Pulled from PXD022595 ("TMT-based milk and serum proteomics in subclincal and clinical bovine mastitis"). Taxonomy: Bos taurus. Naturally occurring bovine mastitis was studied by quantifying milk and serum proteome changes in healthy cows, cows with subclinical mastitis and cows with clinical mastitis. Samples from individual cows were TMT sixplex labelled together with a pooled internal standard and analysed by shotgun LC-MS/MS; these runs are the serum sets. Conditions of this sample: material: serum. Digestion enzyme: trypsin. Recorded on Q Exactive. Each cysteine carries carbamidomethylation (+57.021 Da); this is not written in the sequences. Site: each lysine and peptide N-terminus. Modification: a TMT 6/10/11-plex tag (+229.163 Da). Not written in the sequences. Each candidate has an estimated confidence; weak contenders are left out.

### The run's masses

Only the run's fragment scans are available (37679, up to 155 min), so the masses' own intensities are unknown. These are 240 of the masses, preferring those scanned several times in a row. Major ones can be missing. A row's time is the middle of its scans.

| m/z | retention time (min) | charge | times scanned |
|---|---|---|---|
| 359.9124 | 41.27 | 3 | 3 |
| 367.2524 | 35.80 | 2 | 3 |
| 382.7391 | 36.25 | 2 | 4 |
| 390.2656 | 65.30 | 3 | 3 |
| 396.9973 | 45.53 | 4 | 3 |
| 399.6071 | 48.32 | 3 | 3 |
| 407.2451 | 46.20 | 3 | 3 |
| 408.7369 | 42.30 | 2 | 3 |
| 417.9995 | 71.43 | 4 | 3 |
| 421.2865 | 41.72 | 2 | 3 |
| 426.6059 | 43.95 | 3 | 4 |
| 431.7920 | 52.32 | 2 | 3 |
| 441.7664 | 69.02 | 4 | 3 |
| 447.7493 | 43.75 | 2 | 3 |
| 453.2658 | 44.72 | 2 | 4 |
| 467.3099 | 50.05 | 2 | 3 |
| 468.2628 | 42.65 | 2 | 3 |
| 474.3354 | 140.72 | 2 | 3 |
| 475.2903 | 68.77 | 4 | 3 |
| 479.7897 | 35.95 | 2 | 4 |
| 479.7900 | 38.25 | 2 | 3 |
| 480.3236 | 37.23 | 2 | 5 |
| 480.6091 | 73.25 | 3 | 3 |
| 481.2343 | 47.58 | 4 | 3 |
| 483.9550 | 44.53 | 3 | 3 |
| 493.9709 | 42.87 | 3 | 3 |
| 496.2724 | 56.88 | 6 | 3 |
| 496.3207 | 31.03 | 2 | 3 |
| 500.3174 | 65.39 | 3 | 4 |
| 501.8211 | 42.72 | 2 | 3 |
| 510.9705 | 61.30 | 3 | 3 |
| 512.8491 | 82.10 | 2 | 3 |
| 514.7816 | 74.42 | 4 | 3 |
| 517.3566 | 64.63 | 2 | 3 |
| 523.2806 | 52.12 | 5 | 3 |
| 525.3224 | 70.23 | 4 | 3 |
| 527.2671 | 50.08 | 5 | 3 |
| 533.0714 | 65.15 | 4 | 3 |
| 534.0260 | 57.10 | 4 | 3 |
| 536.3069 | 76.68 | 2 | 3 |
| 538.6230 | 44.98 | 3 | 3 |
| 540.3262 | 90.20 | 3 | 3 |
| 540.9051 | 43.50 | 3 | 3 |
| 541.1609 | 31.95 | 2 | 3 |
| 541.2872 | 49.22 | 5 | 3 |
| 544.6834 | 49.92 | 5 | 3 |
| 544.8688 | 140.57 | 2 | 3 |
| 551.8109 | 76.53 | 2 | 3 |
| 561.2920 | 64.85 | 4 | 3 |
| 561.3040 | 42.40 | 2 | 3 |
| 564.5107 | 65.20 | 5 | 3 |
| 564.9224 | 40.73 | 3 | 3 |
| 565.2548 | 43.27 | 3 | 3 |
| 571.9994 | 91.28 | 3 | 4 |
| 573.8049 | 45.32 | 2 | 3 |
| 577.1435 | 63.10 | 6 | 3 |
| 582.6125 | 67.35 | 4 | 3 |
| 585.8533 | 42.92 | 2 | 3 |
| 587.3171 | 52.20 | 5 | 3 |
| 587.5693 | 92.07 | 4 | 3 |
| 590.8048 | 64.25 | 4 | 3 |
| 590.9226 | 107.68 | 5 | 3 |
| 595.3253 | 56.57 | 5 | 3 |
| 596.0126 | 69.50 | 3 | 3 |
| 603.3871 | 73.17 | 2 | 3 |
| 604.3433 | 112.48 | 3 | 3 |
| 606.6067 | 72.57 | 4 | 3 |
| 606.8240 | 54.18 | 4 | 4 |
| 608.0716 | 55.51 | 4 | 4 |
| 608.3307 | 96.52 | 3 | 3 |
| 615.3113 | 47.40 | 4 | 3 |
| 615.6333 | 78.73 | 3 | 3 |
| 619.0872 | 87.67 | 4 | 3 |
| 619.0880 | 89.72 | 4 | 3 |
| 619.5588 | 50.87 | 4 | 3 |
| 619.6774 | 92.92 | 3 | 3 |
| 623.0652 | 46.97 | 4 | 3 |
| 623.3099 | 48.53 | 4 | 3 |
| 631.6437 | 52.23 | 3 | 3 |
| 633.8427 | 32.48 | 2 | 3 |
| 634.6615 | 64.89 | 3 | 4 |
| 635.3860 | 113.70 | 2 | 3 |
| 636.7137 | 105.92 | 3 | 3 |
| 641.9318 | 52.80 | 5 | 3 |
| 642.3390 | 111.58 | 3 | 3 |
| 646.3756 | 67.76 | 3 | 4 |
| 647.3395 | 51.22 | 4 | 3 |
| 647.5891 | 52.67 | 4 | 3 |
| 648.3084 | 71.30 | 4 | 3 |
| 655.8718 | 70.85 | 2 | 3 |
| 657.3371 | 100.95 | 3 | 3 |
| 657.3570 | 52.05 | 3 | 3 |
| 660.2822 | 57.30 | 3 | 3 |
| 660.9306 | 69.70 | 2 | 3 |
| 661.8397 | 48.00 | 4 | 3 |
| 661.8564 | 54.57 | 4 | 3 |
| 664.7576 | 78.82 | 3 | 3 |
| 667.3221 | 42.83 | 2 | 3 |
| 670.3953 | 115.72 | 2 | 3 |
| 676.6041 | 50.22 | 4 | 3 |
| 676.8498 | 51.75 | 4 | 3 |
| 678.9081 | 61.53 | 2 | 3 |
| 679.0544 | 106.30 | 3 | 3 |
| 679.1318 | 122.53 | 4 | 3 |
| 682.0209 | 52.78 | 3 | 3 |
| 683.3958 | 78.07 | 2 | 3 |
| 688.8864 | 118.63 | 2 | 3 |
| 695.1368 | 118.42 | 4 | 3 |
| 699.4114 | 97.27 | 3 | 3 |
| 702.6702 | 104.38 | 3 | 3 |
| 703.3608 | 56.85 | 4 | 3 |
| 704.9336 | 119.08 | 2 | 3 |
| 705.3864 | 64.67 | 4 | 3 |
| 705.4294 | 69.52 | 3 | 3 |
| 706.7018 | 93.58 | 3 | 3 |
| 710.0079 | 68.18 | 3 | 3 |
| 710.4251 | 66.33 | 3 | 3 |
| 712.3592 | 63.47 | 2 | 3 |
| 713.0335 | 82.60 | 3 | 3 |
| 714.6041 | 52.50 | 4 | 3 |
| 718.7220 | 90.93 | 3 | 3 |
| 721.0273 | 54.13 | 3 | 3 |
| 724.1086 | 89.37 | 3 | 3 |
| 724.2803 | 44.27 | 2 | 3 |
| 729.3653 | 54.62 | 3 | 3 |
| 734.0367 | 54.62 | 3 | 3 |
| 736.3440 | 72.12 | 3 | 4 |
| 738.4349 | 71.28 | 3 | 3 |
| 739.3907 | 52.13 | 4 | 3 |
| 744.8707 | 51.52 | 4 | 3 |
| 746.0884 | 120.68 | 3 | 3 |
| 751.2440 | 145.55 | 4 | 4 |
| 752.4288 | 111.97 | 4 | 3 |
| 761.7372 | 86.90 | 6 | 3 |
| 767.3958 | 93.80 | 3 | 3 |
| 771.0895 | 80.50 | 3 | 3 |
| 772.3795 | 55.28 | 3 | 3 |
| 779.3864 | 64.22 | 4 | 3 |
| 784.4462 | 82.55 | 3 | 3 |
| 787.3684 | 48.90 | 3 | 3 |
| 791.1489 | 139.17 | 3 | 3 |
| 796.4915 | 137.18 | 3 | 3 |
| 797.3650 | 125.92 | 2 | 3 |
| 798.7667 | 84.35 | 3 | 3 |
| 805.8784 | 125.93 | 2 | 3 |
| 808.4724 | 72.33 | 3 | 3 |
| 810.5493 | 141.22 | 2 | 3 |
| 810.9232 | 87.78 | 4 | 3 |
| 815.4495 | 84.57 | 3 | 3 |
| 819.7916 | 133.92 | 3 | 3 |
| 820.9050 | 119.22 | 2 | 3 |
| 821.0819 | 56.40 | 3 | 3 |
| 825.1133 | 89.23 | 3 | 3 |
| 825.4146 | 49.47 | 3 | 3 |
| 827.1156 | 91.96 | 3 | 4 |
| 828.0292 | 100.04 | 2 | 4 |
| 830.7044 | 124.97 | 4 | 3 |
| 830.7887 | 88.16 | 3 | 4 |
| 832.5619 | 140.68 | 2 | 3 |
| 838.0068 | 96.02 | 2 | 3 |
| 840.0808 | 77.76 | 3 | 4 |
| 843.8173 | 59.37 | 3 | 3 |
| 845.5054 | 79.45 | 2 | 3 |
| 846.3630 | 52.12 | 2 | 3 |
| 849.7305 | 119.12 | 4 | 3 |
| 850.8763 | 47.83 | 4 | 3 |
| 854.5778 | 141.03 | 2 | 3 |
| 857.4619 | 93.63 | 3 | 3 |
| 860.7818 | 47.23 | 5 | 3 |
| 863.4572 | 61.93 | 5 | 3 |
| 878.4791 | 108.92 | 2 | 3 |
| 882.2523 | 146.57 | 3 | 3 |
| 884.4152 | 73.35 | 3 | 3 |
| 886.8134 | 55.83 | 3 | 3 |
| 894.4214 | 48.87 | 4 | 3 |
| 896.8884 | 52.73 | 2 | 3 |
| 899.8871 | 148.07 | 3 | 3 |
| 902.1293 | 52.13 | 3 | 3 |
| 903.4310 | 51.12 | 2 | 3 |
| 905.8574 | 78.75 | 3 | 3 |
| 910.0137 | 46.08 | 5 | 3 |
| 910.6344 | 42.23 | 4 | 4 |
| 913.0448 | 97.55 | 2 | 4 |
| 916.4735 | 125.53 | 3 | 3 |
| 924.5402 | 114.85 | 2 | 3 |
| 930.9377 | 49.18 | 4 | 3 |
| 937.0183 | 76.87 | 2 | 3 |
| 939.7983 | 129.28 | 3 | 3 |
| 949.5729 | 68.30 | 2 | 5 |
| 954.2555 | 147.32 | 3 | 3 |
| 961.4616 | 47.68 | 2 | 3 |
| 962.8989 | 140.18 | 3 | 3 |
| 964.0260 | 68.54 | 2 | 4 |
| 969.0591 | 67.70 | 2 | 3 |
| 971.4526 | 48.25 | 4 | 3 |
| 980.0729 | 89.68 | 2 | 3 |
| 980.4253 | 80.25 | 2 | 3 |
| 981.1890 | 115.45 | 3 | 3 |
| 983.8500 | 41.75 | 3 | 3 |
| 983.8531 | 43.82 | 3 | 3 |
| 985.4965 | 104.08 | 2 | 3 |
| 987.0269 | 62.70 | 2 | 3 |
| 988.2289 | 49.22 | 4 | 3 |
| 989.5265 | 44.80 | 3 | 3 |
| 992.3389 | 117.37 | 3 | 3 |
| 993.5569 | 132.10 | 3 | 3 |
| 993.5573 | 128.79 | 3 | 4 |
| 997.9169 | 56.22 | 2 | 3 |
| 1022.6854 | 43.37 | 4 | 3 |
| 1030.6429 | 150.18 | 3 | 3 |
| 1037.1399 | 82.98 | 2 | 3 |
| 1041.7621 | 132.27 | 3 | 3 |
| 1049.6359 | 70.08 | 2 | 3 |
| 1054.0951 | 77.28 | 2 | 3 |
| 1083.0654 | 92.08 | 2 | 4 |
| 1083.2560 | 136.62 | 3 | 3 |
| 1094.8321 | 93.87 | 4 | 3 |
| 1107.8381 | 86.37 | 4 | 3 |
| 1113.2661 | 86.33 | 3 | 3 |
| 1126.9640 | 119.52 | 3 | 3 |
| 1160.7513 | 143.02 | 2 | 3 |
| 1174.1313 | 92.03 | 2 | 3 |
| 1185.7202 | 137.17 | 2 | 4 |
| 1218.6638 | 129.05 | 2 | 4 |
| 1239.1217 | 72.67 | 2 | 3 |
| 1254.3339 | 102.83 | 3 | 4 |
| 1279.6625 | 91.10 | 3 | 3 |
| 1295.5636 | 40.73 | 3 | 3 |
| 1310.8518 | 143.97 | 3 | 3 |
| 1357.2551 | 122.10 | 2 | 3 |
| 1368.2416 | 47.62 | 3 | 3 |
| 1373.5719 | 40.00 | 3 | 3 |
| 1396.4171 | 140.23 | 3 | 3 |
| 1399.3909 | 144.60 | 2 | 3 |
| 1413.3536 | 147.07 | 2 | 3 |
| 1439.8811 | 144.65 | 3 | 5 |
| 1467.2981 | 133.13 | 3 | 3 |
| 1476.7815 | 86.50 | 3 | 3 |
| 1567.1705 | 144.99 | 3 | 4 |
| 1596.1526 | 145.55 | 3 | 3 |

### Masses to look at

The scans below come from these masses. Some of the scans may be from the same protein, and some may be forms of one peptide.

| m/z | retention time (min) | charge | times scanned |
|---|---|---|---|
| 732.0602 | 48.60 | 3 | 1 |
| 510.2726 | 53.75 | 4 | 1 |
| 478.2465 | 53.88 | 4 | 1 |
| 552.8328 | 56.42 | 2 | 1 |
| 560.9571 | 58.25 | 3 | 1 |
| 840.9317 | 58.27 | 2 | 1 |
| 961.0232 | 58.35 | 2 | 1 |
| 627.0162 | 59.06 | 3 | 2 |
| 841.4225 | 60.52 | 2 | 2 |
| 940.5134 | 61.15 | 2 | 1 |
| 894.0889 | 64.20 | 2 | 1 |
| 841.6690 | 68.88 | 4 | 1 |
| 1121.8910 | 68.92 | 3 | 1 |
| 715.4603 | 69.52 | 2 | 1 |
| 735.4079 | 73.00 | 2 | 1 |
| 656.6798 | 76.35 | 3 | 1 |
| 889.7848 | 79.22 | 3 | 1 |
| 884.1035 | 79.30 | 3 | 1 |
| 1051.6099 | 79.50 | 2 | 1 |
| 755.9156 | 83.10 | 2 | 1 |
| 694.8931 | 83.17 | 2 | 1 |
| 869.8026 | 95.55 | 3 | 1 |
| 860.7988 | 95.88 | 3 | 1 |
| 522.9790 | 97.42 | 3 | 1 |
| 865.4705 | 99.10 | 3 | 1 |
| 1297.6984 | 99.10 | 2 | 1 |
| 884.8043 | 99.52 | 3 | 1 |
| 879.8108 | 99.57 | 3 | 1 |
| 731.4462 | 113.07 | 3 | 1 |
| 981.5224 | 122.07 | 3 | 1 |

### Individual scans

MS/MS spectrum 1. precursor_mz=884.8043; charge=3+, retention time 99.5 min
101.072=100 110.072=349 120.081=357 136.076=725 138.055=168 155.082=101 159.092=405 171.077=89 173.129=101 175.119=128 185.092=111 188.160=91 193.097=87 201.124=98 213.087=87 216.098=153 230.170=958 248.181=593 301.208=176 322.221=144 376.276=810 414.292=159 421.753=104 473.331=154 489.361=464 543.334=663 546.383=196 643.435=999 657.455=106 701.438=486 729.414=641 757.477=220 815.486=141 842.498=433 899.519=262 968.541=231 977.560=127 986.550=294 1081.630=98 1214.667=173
Best match: ALEWVGEISGGGDTDYNPALK via the M+2 peak
Conf.: high
Fragment matches:
tag ion: 230.170
y(1): 376.276
immonium Y: 136.076
b(3): 543.334
b(4): 729.414
y(2): 489.361
immonium W: 159.092
b(1): 301.208
b(9): 1214.667
b(2): 414.292
y(4): 657.455

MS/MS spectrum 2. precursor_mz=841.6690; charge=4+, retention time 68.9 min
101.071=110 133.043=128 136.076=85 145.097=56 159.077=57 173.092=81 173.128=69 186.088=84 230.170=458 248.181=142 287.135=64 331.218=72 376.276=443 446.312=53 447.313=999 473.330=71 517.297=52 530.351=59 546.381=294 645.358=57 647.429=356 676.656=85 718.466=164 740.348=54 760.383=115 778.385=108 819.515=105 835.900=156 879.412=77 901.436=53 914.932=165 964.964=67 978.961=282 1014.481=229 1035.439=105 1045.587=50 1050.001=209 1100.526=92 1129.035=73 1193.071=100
Best match: TWQDCDYKDSAQAATGQCTATVAK
Conf.: very high
Fragment matches:
y(2): 447.313
tag ion: 230.170
y(1): 376.276
y(4): 647.429
y(3): 546.381
b(12)++: 978.961
b(13)++: 1014.481
b(14)++: 1050.001
b(11)++: 914.932
y(5): 718.466
b(9)++: 835.900
immonium C(cam): 133.043
b(4): 760.383
immonium Q: 101.071
b(8)++: 778.385
y(6): 819.515
b(6): 1035.439
b(17)++: 1193.071
b(15)++: 1100.526
immonium Y: 136.076
int. GQ: 186.088
int. AT: 173.092
b(10)++: 879.412
b(16)++: 1129.035
b(1): 331.218
int. SAQ: 287.135
b(3): 645.358
int. SA: 159.077
int. AT-CO: 145.097
b(2): 517.297

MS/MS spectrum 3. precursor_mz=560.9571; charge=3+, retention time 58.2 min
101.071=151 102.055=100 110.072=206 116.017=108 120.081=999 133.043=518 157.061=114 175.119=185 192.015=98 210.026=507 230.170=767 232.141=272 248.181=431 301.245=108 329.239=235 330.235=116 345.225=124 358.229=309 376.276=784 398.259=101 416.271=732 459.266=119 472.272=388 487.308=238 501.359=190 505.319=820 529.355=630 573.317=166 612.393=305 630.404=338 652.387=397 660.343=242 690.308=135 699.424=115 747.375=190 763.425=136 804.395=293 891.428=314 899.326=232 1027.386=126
Best match: VSITCSGSSNNIGR
Conf.: very high
Fragment matches:
tag ion: 230.170
b(2): 416.271
b(3): 529.355
immonium C(cam): 133.043
b(4): 630.404
y(9): 891.428
b(4)-H2O: 612.393
y(8): 804.395
y(2): 232.141
y(6): 660.343
b(1): 329.239
a(3): 501.359
y(7): 747.375
y(1): 175.119
y(3): 345.225
y(4): 459.266
a(1): 301.245
b(2)-H2O: 398.259

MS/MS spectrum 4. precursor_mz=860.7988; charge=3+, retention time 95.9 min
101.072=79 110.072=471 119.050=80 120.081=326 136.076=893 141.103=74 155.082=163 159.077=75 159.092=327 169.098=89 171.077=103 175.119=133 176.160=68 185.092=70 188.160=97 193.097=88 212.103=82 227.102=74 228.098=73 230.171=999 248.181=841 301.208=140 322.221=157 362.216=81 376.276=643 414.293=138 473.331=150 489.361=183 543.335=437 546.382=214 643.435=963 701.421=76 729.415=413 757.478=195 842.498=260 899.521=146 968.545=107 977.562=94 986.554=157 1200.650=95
Best match: ALEWLGDISSGGSTGYNPGLK
Conf.: very high
Fragment matches:
tag ion: 230.171
y(4): 643.435
immonium Y: 136.076
y(1): 376.276
b(3): 543.335
b(4): 729.415
immonium W: 159.092
b(5): 842.498
y(3): 546.382
y(5): 757.478
y(2): 489.361
int. PG: 155.082
y(4)++: 322.221
b(6): 899.521
b(1): 301.208
b(2): 414.293
y(7): 977.562
int. NP: 212.103
a(4): 701.421
int. TG: 159.077

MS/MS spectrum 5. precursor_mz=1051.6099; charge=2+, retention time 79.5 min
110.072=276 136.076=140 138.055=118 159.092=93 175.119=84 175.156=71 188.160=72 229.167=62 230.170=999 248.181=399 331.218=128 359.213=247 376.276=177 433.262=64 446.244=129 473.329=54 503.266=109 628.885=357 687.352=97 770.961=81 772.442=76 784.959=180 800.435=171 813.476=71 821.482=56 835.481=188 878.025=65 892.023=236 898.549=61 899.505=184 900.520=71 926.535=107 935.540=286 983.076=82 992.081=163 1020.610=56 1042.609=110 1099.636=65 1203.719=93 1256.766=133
Best match: ESGPSLVKPSQTLSLT
Conf.: very high
Fragment matches:
tag ion: 230.170
b(8)++: 628.885
b(14)++: 935.540
b(1): 359.213
b(13)++: 892.023
b(12)++: 835.481
b(7): 899.505
b(11)++: 784.959
b(6): 800.435
b(15)++: 992.081
b(8): 1256.766
b(2): 446.244
a(1): 331.218
precursor-H2O++: 1042.609
b(3): 503.266
b(14)-H2O++: 926.535
b(5): 687.352
y(9): 1203.719
b(15)-H2O++: 983.076
a(6): 772.442
y(4): 433.262

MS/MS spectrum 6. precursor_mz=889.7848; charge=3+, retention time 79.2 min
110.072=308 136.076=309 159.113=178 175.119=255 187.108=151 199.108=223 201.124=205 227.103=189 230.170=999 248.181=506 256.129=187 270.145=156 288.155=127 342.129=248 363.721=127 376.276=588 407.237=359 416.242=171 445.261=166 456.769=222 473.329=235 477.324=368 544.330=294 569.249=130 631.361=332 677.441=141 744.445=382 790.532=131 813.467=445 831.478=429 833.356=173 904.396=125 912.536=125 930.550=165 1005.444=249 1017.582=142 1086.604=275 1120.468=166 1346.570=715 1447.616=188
Best match: SQVSLSLSSLTPEDSATYYCAR via the M+3 peak
Conf.: high
Fragment matches:
tag ion: 230.170
b(6)-H2O: 813.467
b(6): 831.478
b(5): 744.445
b(4): 631.361
immonium Y: 136.076
b(3): 544.330
y(1): 175.119
int. PED: 342.129
y(6): 833.356
b(2): 445.261
int. SLS-H2O: 270.145
y(4): 569.249
int. SLS: 288.155
y(7): 904.396

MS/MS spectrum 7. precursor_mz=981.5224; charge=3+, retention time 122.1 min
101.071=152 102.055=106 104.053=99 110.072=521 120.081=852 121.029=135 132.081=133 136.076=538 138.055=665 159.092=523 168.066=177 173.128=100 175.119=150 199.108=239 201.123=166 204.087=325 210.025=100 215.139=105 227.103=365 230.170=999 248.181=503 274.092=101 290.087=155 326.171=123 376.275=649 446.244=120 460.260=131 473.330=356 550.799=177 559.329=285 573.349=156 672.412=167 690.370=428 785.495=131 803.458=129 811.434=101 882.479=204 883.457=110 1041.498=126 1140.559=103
Best match: no reliable match

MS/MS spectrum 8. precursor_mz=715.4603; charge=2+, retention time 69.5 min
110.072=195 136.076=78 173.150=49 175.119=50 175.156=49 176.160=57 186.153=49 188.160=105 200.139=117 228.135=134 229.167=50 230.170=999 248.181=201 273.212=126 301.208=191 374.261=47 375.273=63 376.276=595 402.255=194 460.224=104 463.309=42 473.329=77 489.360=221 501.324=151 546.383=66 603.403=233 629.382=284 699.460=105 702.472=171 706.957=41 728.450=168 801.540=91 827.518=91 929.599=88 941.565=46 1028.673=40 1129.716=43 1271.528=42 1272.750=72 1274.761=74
Best match: ATVQVVGGLK
Conf.: very high
Fragment matches:
tag ion: 230.170
y(1): 376.276
b(4): 629.382
y(4): 603.403
y(2): 489.360
b(2): 402.255
b(1): 301.208
y(5): 702.472
b(5): 728.450
b(3): 501.324
int. VQ: 228.135
a(1): 273.212
int. VQ-CO: 200.139
y(6): 801.540
b(6): 827.518
y(7): 929.599
a(3): 473.329
y(3): 546.383
a(2): 374.261
b(8): 941.565
y(9): 1129.716
y(8): 1028.673

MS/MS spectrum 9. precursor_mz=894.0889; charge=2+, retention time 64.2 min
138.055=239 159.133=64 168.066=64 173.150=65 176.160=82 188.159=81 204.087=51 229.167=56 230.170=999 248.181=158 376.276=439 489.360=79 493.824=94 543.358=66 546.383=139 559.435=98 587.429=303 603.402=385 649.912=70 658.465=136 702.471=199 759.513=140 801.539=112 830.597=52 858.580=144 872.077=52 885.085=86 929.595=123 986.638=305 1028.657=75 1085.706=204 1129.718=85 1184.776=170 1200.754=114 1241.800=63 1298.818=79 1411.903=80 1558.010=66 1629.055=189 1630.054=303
Against scan 8, this peptide measures about 357.26 Da heavier. Shared peaks include that scan's y(2), y(3), y(4), y(5), y(6), y(7), y(8) and y(9). Moved by the same mass: scan 8's b(1) to 658.465 (b(2) here), b(2) to 759.513 (b(3) here), b(3) to 858.580 (b(4) here), b(4) to 986.638 (b(5) here), b(5) to 1085.706 (b(6) here).
Best match: KATVQVVGGLK
Conf.: very high
Fragment matches:
tag ion: 230.170
y(1): 376.276
y(4): 603.402
b(5): 986.638
b(1): 587.429
b(6): 1085.706
y(5): 702.471
b(7): 1184.776
b(4): 858.580
b(3): 759.513
y(3): 546.383
b(2): 658.465
y(7): 929.595
y(10): 1200.754
y(6): 801.539
a(1): 559.435
b(5)++: 493.824
precursor-H2O++: 885.085
y(9): 1129.718
b(10): 1411.903
y(2): 489.360
b(9): 1298.818
y(8): 1028.657
b(9)++: 649.912
b(6)++: 543.358
b(8): 1241.800

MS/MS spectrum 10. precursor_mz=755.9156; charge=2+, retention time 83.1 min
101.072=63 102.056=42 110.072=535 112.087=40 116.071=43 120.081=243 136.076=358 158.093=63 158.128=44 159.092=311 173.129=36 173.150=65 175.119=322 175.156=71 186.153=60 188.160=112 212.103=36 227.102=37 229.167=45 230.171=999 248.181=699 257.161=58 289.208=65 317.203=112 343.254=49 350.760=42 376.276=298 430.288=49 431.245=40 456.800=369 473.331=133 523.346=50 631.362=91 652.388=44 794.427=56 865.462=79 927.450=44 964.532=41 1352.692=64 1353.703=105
Best match: SLSSYGINWVR
Conf.: low
Fragment matches:
tag ion: 230.171
immonium Y: 136.076
y(1): 175.119
immonium W: 159.092
b(1): 317.203
a(1): 289.208
y(1)-NH3: 158.093
y(2)-NH3: 257.161
b(2): 430.288
immonium R-NH3: 112.087

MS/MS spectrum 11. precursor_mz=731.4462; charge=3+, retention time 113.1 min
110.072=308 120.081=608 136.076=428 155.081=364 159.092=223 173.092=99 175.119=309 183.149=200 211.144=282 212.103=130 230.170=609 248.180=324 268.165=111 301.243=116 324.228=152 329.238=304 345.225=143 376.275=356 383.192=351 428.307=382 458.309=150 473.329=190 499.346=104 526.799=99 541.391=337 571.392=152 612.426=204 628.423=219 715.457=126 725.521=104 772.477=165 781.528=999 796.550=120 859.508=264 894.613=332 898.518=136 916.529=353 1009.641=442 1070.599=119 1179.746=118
Best match: VVLSSGSGPGLDLPLILGLR
Conf.: very high
Fragment matches:
y(7): 781.528
tag ion: 230.170
y(9): 1009.641
b(2): 428.307
int. GP: 155.081
b(8): 916.529
int. PGLD: 383.192
b(3): 541.391
y(8): 894.613
y(1): 175.119
b(1): 329.238
int. LP: 211.144
b(7): 859.508
b(4): 628.423
int. LP-CO: 183.149
b(6): 772.477
y(5): 571.392
int. LPL: 324.228
y(4): 458.309
y(3): 345.225
b(8)-H2O: 898.518
int. GPG: 212.103
b(5): 715.457
b(10): 1070.599
y(11): 1179.746
a(1): 301.243
int. PGL: 268.165

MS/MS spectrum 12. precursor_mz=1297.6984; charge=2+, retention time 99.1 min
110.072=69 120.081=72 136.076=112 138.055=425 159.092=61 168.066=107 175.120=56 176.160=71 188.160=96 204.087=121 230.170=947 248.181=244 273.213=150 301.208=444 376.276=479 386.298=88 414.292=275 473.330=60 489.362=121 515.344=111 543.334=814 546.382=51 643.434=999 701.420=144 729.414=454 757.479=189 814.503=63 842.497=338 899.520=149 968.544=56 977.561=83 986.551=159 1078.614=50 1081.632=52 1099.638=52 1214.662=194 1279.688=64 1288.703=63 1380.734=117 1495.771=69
Best match: ALEWLGSIDTGGSTGYNPGLK
Conf.: very high
Fragment matches:
y(4): 643.434
tag ion: 230.170
b(3): 543.334
y(1): 376.276
b(4): 729.414
b(1): 301.208
b(5): 842.497
b(2): 414.292
b(9): 1214.662
y(5): 757.479
b(7): 986.551
a(1): 273.213
b(6): 899.520
a(4): 701.420
y(2): 489.362
y(12): 1380.734
immonium Y: 136.076
a(3): 515.344
a(2): 386.298
y(7): 977.561
y(13): 1495.771
y(11): 1279.688
precursor-H2O++: 1288.703
a(5): 814.503
immonium W: 159.092
b(7)-H2O: 968.544
b(8)-H2O: 1081.632
b(8): 1099.638
y(3): 546.382
y(8): 1078.614

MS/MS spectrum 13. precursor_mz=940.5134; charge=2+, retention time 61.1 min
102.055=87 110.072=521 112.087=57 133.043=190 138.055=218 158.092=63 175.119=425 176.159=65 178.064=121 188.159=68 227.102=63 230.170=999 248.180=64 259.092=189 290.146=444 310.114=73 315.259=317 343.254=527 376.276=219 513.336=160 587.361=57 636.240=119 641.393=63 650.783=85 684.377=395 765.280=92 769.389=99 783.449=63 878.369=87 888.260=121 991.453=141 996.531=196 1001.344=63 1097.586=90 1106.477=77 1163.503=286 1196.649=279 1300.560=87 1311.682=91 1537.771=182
Best match: LPEN[Deamidated]VTPEEQHK
Conf.: very high
Fragment matches:
tag ion: 230.170
b(1): 343.254
immonium H: 110.072
b(4): 684.377
a(1): 315.259
y(8): 1196.649
y(1): 376.276
y(6): 996.531
int. EE: 259.092
y(11): 1537.771
y(2): 513.336
y(11)++: 769.389
y(9): 1311.682
y(7): 1097.586
immonium E: 102.055
int. PE: 227.102
b(5): 783.449
y(3): 641.393

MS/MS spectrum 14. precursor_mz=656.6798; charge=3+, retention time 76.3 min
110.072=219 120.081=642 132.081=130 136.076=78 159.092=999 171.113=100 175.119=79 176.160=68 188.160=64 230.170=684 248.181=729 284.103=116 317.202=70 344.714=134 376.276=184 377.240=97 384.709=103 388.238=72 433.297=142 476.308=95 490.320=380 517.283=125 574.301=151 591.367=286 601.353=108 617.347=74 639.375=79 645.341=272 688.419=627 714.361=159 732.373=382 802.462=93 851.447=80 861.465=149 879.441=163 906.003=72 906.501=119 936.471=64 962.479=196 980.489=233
Best match: SAEGASFTWNPTGGK
Conf.: very high
Fragment matches:
immonium W: 159.092
tag ion: 230.170
immonium F: 120.081
y(5): 688.419
b(6): 732.373
y(3): 490.320
y(4): 591.367
b(5): 645.341
b(8): 980.489
b(8)-H2O: 962.479
y(1): 376.276
b(7): 879.441
b(6)-H2O: 714.361
b(4): 574.301
y(2): 433.297
y(5)++: 344.714
b(3): 517.283
y(6): 802.462
a(7): 851.447
a(5): 617.347
b(2): 388.238
b(1): 317.202

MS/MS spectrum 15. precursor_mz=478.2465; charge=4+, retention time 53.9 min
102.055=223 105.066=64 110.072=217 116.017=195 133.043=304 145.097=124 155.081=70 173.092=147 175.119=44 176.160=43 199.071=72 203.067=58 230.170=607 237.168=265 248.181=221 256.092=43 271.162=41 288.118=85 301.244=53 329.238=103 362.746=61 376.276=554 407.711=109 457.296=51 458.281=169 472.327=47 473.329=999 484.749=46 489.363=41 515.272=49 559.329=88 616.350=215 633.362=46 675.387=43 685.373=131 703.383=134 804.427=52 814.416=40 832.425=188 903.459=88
Best match: VETGSEATADSCPK
Conf.: very high
Fragment matches:
y(2): 473.329
tag ion: 230.170
y(1): 376.276
immonium C(cam): 133.043
y(2)++: 237.168
immonium E: 102.055
b(4): 616.350
b(6): 832.425
b(2): 458.281
int. AT: 173.092
b(5): 703.383
b(5)-H2O: 685.373
int. AT-CO: 145.097
b(1): 329.238
b(3): 559.329
b(7): 903.459
int. ETG: 288.118
int. AT-H2O: 155.081
int. DS: 203.067
a(1): 301.244
a(6): 804.427
y(3): 633.362
a(5): 675.387
b(6)-H2O: 814.416

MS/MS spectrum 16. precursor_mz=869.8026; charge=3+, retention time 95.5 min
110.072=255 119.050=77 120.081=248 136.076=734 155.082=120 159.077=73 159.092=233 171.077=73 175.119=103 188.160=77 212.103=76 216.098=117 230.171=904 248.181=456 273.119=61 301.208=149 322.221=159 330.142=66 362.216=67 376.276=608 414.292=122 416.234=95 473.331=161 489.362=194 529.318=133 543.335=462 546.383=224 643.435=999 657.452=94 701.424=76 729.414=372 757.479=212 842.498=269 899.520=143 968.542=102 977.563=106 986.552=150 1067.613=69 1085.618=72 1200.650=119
Best match: ALEWLGSIDTGGNSGYNPGLK
Conf.: very high
Fragment matches:
y(4): 643.435
tag ion: 230.171
immonium Y: 136.076
y(1): 376.276
b(3): 543.335
b(4): 729.414
b(5): 842.498
immonium W: 159.092
y(3): 546.383
y(5): 757.479
y(2): 489.362
y(4)++: 322.221
b(7): 986.552
b(1): 301.208
b(6): 899.520
b(2): 414.292
int. PG: 155.082
int. TGG: 216.098
y(7): 977.563
b(7)-H2O: 968.542
int. NP: 212.103
a(4): 701.424
int. TG: 159.077
int. TGGN: 330.142

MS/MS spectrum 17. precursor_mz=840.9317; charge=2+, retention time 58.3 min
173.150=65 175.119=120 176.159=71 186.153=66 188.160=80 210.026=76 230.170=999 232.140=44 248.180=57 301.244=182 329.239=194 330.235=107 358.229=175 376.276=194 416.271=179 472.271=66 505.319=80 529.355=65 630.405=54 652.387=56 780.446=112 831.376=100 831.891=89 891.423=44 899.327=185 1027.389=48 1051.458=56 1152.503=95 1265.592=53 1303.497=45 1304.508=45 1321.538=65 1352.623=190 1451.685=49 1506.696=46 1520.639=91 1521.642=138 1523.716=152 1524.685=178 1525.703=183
The same neutral mass as scan 3, in a different charge state and at about the same time. Recurring here: scan 3's b(1), b(2), b(3), b(4), y(1), y(2) and y(9).
Best match: VSITCSGSSNNIGR
Conf.: very high
Fragment matches:
tag ion: 230.170
b(1): 329.239
y(13): 1352.623
a(1): 301.244
b(2): 416.271
y(1): 175.119
y(11): 1152.503
b(3): 529.355
y(10): 1051.458
b(4): 630.405
y(12): 1265.592
y(9): 891.423
y(2): 232.140

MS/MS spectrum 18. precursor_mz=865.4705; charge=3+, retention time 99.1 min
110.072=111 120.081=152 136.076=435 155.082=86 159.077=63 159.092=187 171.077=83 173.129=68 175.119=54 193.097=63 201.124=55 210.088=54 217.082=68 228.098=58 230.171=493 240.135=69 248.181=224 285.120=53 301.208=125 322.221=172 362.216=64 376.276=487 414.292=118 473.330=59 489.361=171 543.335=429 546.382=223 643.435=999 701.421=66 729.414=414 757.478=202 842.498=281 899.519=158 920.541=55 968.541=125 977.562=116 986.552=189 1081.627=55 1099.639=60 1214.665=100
Same neutral mass as scan 12, in a different charge state and at about the same time. Recurring here: that scan's b(8), b(9), y(1), y(2), y(3), y(4), y(5) and y(7).
Best match: ALEWLGSIDTGGSTGYNPGLK
Conf.: very high
Fragment matches:
y(4): 643.435
tag ion: 230.171
y(1): 376.276
immonium Y: 136.076
b(3): 543.335
b(4): 729.414
b(5): 842.498
y(3): 546.382
y(5): 757.478
b(7): 986.552
immonium W: 159.092
y(4)++: 322.221
y(2): 489.361
b(6): 899.519
b(7)-H2O: 968.541
b(1): 301.208
b(2): 414.292
y(7): 977.562
b(9): 1214.665
int. PG: 155.082
int. DT: 217.082
int. SI-CO: 173.129
a(4): 701.421
int. TG: 159.077
b(8): 1099.639
y(6): 920.541
int. SI: 201.124
b(8)-H2O: 1081.627

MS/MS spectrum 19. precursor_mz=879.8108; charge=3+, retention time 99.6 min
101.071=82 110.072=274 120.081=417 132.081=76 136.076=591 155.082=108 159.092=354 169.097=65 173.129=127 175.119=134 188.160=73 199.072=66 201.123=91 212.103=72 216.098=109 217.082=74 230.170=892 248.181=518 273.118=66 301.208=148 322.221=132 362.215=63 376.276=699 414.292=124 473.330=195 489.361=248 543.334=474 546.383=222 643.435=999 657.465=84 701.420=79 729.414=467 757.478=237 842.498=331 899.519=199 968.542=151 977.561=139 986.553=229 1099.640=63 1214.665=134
Best match: ALEWIGSIDSSGNTGYNPGLK
Conf.: high
Fragment matches:
y(4): 643.435
tag ion: 230.170
y(1): 376.276
immonium Y: 136.076
b(3): 543.334
b(4): 729.414
immonium W: 159.092
b(5): 842.498
y(2): 489.361
y(5): 757.478
b(7): 986.553
y(3): 546.383
b(6): 899.519
b(7)-H2O: 968.542
b(1): 301.208
y(7): 977.561
b(9): 1214.665
y(4)++: 322.221
int. SI-CO: 173.129
b(2): 414.292
int. NT: 216.098
int. PG: 155.082
int. SI: 201.123
a(4): 701.420
int. NP: 212.103
int. GNT: 273.118
b(8): 1099.640

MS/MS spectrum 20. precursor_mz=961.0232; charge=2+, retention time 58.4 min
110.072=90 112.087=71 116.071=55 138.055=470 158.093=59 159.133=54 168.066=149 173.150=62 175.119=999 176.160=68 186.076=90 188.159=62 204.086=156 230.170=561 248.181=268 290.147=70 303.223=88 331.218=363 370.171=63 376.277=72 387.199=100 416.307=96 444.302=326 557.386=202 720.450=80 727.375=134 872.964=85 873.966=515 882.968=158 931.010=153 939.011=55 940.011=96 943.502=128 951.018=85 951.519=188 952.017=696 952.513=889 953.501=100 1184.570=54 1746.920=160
Best match: TIIYGSSSRPSGVPDR
Conf.: very high
Fragment matches:
y(1): 175.119
precursor-NH3++: 952.513
precursor-H2O++: 952.017
tag ion: 230.170
b(15)++: 873.966
b(1): 331.218
b(2): 444.302
b(3): 557.386
b(15): 1746.920
y(7): 727.375
y(3): 387.199
a(2): 416.307
a(1): 303.223
b(4): 720.450
immonium R-NH3: 112.087
y(2): 290.147
y(3)-NH3: 370.171
y(1)-NH3: 158.093
y(12)-NH3: 1184.570

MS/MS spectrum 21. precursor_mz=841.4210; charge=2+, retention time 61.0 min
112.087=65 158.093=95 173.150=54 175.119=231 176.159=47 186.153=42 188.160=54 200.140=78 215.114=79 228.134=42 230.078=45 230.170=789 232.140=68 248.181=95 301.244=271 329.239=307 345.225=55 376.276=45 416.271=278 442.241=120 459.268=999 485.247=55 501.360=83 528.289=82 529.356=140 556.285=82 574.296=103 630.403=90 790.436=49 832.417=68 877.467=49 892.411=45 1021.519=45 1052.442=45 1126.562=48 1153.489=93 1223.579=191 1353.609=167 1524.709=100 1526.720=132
Against scan 3, this peptide measures about 0.98 Da heavier. The peaks in common include that scan's b(1), b(2), b(3), b(4), y(1), y(2), y(3) and y(4). Shifted by that mass: scan 3's y(9) to 892.411.
Best match: VSITCSGSSN[Deamidated]NIGR
Conf.: very high
Fragment matches:
y(4): 459.268
tag ion: 230.170
b(1): 329.239
b(2): 416.271
a(1): 301.244
y(1): 175.119
b(10): 1223.579
y(13): 1353.609
b(3): 529.356
y(4)-NH3: 442.241
y(5): 574.296
y(1)-NH3: 158.093
y(11): 1153.489
b(4): 630.403
a(3): 501.360
y(2)-NH3: 215.114
int. NI-CO: 200.140
precursor-H2O++: 832.417
y(2): 232.140
immonium R-NH3: 112.087
y(3): 345.225
b(5): 790.436
b(6): 877.467
y(10): 1052.442
int. N[Deamidated]N: 230.078
b(8): 1021.519
y(9): 892.411
int. NI: 228.134

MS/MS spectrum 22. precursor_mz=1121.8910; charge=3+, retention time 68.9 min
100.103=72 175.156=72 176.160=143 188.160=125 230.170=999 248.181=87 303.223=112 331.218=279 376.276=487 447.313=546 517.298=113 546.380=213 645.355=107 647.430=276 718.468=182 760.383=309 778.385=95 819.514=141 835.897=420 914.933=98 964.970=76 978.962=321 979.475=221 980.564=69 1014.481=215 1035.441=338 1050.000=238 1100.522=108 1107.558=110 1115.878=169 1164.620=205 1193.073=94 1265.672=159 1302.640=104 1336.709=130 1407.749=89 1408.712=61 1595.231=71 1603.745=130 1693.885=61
The same neutral mass as scan 2, in a different charge state and at about the same time. Recurring here: that scan's b(15)++, b(17)++, y(1), y(2), y(3), y(4), y(5) and y(6).
Best match: TWQDCDYKDSAQAATGQCTATVAK
Conf.: very high
Fragment matches:
tag ion: 230.170
y(2): 447.313
y(1): 376.276
b(9)++: 835.897
b(6): 1035.441
b(12)++: 978.962
b(4): 760.383
b(1): 331.218
y(4): 647.430
b(14)++: 1050.000
b(13)++: 1014.481
y(3): 546.380
y(9): 1164.620
y(5): 718.468
precursor-H2O+++: 1115.878
y(10): 1265.672
y(6): 819.514
y(11): 1336.709
b(2): 517.298
a(1): 303.223
b(15)++: 1100.522
b(3): 645.355
y(20)++: 1302.640
b(11)++: 914.933
b(8)++: 778.385
b(17)++: 1193.073
y(12): 1407.749
y(15): 1693.885

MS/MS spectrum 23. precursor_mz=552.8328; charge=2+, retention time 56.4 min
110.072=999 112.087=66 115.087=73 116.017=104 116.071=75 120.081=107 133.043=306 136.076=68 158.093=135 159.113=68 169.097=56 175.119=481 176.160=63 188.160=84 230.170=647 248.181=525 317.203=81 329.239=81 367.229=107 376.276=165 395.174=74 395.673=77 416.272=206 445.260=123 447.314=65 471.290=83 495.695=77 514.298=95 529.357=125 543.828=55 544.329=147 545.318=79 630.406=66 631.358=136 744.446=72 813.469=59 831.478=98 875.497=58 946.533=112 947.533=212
Best match: SQVSLSVR
Conf.: very high
Fragment matches:
tag ion: 230.170
y(1): 175.119
b(3): 544.329
b(4): 631.358
y(1)-NH3: 158.093
b(2): 445.260
b(6): 831.478
b(1): 317.203
b(5): 744.446
immonium R-NH3: 112.087
b(6)-H2O: 813.469
precursor-H2O++: 543.828

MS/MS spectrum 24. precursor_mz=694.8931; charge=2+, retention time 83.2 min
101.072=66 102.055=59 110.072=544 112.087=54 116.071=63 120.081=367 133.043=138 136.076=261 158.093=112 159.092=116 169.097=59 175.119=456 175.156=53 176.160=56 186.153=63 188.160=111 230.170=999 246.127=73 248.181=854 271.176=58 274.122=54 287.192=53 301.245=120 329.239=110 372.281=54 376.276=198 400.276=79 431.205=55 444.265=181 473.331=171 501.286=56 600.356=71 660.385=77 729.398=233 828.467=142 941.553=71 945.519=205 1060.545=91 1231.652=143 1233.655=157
Best match: VDGVEVLCLR
Conf.: very high
Fragment matches:
tag ion: 230.170
y(1): 175.119
b(5): 729.398
y(8): 945.519
b(2): 444.265
b(6): 828.467
immonium C(cam): 133.043
a(1): 301.245
y(1)-NH3: 158.093
b(1): 329.239
y(9): 1060.545
y(5): 660.385
b(4): 600.356
b(7): 941.553
immonium E: 102.055
y(2)-NH3: 271.176
b(3): 501.286
y(3)-NH3: 431.205
immonium R-NH3: 112.087

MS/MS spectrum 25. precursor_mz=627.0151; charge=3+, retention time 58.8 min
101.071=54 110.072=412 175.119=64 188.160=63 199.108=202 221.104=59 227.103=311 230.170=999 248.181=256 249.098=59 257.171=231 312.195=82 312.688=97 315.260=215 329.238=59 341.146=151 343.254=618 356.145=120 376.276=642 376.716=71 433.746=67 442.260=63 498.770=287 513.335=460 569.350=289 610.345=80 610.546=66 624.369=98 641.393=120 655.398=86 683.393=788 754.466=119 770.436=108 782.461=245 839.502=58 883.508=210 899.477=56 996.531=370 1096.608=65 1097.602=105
Against scan 13, this peptide measures about 0.99 Da lighter. The peaks in common include that scan's b(1), y(1), y(2), y(3) and y(6). Shifted by that mass: scan 13's b(4) to 683.393, b(5) to 782.461.
Best match: LPENVTPEEQHK
Conf.: very high
Fragment matches:
tag ion: 230.170
b(4): 683.393
y(1): 376.276
b(1): 343.254
y(2): 513.335
immonium H: 110.072
y(6): 996.531
int. PE: 227.103
b(3): 569.350
y(6)++: 498.770
b(5): 782.461
y(2)++: 257.171
a(1): 315.260
b(6): 883.508
int. TP: 199.108
int. PEN: 341.146
y(3): 641.393
int. PEE: 356.145
a(5): 754.466
y(4): 770.436
y(3)-NH3: 624.369
y(3)-NH3++: 312.688
a(4): 655.398
y(4)-H2O++: 376.716
y(5): 899.477
immonium Q: 101.071

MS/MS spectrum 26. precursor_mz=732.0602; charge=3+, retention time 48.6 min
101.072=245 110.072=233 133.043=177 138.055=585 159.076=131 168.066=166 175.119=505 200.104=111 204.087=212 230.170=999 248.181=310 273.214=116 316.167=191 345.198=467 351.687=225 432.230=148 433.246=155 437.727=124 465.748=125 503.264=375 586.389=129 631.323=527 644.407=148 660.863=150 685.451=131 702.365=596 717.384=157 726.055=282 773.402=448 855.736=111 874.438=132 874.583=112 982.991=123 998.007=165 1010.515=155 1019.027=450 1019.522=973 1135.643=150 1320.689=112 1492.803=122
Best match: DSAQAATGQCTATVAKR
Conf.: very high
Fragment matches:
tag ion: 230.170
b(5): 702.365
b(4): 631.323
y(1): 175.119
b(1): 345.198
b(6): 773.402
b(3): 503.264
precursor-H2O+++: 726.055
immonium Q: 101.072
immonium C(cam): 133.043
b(16)++: 1010.515
y(8): 1135.643
y(10)++: 660.863
b(2): 432.230
b(7): 874.438
y(4)-NH3: 685.451
int. SA: 159.076
y(3)-NH3: 586.389
y(12): 1492.803
y(6): 874.583
int. AQ: 200.104

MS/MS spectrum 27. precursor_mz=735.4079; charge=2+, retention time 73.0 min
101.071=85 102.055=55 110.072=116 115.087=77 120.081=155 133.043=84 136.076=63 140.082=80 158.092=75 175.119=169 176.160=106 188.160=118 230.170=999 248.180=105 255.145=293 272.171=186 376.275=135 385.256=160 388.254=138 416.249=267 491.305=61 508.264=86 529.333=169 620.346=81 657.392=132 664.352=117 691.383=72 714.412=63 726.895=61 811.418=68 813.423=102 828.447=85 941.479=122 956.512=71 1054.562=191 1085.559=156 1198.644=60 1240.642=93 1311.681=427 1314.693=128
Best match: WLQGNQELPR
Conf.: very high
Fragment matches:
tag ion: 230.170
y(2)-NH3: 255.145
b(1): 416.249
y(9): 1054.562
y(2): 272.171
b(2): 529.333
y(1): 175.119
y(3): 385.256
b(7): 1085.559
a(1): 388.254
b(3): 657.392
y(8): 941.479
y(7): 813.423
immonium Q: 101.071
y(1)-NH3: 158.092
b(6): 956.512
b(4): 714.412
precursor-NH3++: 726.895
b(8): 1198.644
immonium E: 102.055

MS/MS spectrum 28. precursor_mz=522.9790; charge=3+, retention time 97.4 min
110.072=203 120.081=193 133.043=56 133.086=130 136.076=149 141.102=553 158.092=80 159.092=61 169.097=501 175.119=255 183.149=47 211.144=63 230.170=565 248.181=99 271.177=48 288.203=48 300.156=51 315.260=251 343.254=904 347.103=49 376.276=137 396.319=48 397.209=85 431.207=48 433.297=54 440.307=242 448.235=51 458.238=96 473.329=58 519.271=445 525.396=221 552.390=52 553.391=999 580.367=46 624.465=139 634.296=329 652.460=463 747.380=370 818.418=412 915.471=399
Best match: LPLVPALDACLR
Conf.: very high
Fragment matches:
b(3): 553.391
b(1): 343.254
tag ion: 230.170
int. PA-CO: 141.102
int. PA: 169.097
b(4): 652.460
y(4): 519.271
y(7): 818.418
y(8): 915.471
y(6): 747.380
y(5): 634.296
y(1): 175.119
a(1): 315.260
b(2): 440.307
a(3): 525.396
a(4): 624.465
y(8)++: 458.238
int. PALD: 397.209
y(1)-NH3: 158.092
int. PL: 211.144
immonium C(cam): 133.043
y(3): 448.235
int. ALD: 300.156
int. DAC: 347.103
y(3)-NH3: 431.207
y(2)-NH3: 271.177
y(2): 288.203
int. PL-CO: 183.149

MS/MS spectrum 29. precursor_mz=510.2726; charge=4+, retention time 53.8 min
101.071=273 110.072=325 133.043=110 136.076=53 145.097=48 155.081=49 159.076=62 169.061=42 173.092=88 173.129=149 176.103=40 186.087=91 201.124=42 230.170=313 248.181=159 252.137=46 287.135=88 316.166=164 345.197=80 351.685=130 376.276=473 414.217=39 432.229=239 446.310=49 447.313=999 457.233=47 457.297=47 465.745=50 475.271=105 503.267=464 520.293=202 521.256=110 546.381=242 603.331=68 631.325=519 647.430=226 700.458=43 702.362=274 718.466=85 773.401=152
Against scan 26, the neutral mass is about 156.10 Da lighter. Shared peaks include that scan's b(1), b(2), b(3), b(4), b(5) and b(6).
Best match: DSAQAATGQCTATVAK
Conf.: very high
Fragment matches:
y(2): 447.313
b(4): 631.325
y(1): 376.276
b(3): 503.267
tag ion: 230.170
b(5): 702.362
immonium Q: 101.071
y(3): 546.381
b(2): 432.229
y(4): 647.430
b(6): 773.401
int. TV-CO: 173.129
immonium C(cam): 133.043
a(3): 475.271
int. GQ: 186.087
int. AT: 173.092
int. SAQ: 287.135
y(5): 718.466
b(1): 345.197
a(4): 603.331
int. SA: 159.076
int. AT-H2O: 155.081
int. AT-CO: 145.097
y(5)-H2O: 700.458
int. TV: 201.124
b(2)-H2O: 414.217

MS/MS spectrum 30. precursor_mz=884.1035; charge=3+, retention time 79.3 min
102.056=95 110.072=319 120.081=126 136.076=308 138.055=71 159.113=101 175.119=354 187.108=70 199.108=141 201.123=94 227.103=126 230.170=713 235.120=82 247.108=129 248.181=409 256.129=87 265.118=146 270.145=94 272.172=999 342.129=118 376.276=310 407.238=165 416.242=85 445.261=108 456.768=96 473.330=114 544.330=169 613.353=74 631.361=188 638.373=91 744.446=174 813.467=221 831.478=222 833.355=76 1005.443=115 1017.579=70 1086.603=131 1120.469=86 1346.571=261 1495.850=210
Best match: SQVSLSVSSVTPEDTATYYCAR
Conf.: very high
Fragment matches:
tag ion: 230.170
y(1): 175.119
immonium Y: 136.076
y(11): 1346.571
b(6): 831.478
b(6)-H2O: 813.467
b(4): 631.361
b(5): 744.446
b(3): 544.330
b(9)-H2O: 1086.603
int. PED: 342.129
y(8): 1005.443
b(2): 445.261
immonium E: 102.056
y(9): 1120.469
y(6): 833.355
b(4)-H2O: 613.353
b(8): 1017.579

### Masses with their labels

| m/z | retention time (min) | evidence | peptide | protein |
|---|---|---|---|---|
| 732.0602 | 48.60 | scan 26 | DSAQAATGQCTATVAKR | KNG2 |
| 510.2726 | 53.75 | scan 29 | DSAQAATGQCTATVAK | KNG2 |
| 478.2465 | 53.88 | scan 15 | VETGSEATADSCPK | HP |
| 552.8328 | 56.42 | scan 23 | SQVSLSVR | a variant or close relative of Ig-like domain-containing protein (A5D7Q2) |
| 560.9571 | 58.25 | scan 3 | VSITCSGSSNNIGR | Ig-like domain-containing protein (G5E5V1) |
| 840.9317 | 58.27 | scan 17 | VSITCSGSSNNIGR | Ig-like domain-containing protein (G5E5V1) |
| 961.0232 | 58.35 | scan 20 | TIIYGSSSRPSGVPDR | Ig-like domain-containing protein (G5E5V1) |
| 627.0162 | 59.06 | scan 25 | LPENVTPEEQHK | SERPINA3-6 (or a close relative) |
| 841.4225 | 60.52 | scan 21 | VSITCSGSSN[Deamidated]NIGR | Ig-like domain-containing protein (G5E5V1) |
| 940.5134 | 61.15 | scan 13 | LPEN[Deamidated]VTPEEQHK | SERPINA3-6 (or a close relative) |
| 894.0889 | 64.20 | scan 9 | KATVQVVGGLK | KNG2 |
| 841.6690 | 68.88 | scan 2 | TWQDCDYKDSAQAATGQCTATVAK | KNG2 |
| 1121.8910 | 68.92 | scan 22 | TWQDCDYKDSAQAATGQCTATVAK | KNG2 |
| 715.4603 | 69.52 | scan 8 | ATVQVVGGLK | KNG2 |
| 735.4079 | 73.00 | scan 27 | WLQGNQELPR | Ig-like domain-containing protein (A5D7Q2) |
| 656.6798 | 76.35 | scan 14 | SAEGASFTWNPTGGK | Ig-like domain-containing protein (A5D7Q2) |
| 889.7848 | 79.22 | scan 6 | SQVSLSLSSLTPEDSATYYCAR via the M+3 peak | a variant or close relative of Ig-like domain-containing protein (A5D7Q2) |
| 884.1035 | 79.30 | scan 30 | SQVSLSVSSVTPEDTATYYCAR | a variant or close relative of Ig-like domain-containing protein (A5D7Q2) |
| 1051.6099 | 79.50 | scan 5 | ESGPSLVKPSQTLSLT | Ig-like domain-containing protein (A5D7Q2) |
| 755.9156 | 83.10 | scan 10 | SLSSYGINWVR (uncertain) | Ig-like domain-containing protein (A5D7Q2), if the peptide is right |
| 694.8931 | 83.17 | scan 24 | VDGVEVLCLR | SHBG |
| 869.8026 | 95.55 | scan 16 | ALEWLGSIDTGGNSGYNPGLK | a variant or close relative of Ig-like domain-containing protein (A5D7Q2) |
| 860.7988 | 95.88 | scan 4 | ALEWLGDISSGGSTGYNPGLK | a variant or close relative of Ig-like domain-containing protein (A5D7Q2) |
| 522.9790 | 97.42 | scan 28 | LPLVPALDACLR | SHBG |
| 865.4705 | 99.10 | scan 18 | ALEWLGSIDTGGSTGYNPGLK | a variant or close relative of Ig-like domain-containing protein (A5D7Q2) |
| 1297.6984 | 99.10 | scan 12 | ALEWLGSIDTGGSTGYNPGLK | a variant or close relative of Ig-like domain-containing protein (A5D7Q2) |
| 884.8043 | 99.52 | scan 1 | ALEWVGEISGGGDTDYNPALK via the M+2 peak | a variant or close relative of Ig-like domain-containing protein (A5D7Q2) |
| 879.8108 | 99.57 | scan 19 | ALEWIGSIDSSGNTGYNPGLK | a variant or close relative of Ig-like domain-containing protein (A5D7Q2) |
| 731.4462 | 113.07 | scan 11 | VVLSSGSGPGLDLPLILGLR | SHBG |
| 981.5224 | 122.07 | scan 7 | unknown | - |

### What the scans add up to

- Scans 1, 4, 5, 6, 12, 14, 16, 18, 19, 23, 27 and 30: 11 peptides of Ig-like domain-containing protein (A5D7Q2) or of its close relatives. Scan 10 may belong here too.
- Scans 2, 8, 9, 22, 26 and 29: 5 peptides of Kininogen-2 (KNG2, P01045). These scans cover residues 89-113 and 303-313 of its 619 residues.
- Scans 3, 17, 20 and 21: 2 peptides of Ig-like domain-containing protein (G5E5V1). These scans cover residues 18-31 and 47-62 of its 122 residues.
- Scans 11, 24 and 28: 3 peptides of Sex hormone-binding globulin (SHBG, F6PWN7). These scans cover residues 168-177, 207-218 and 309-328 of its 425 residues.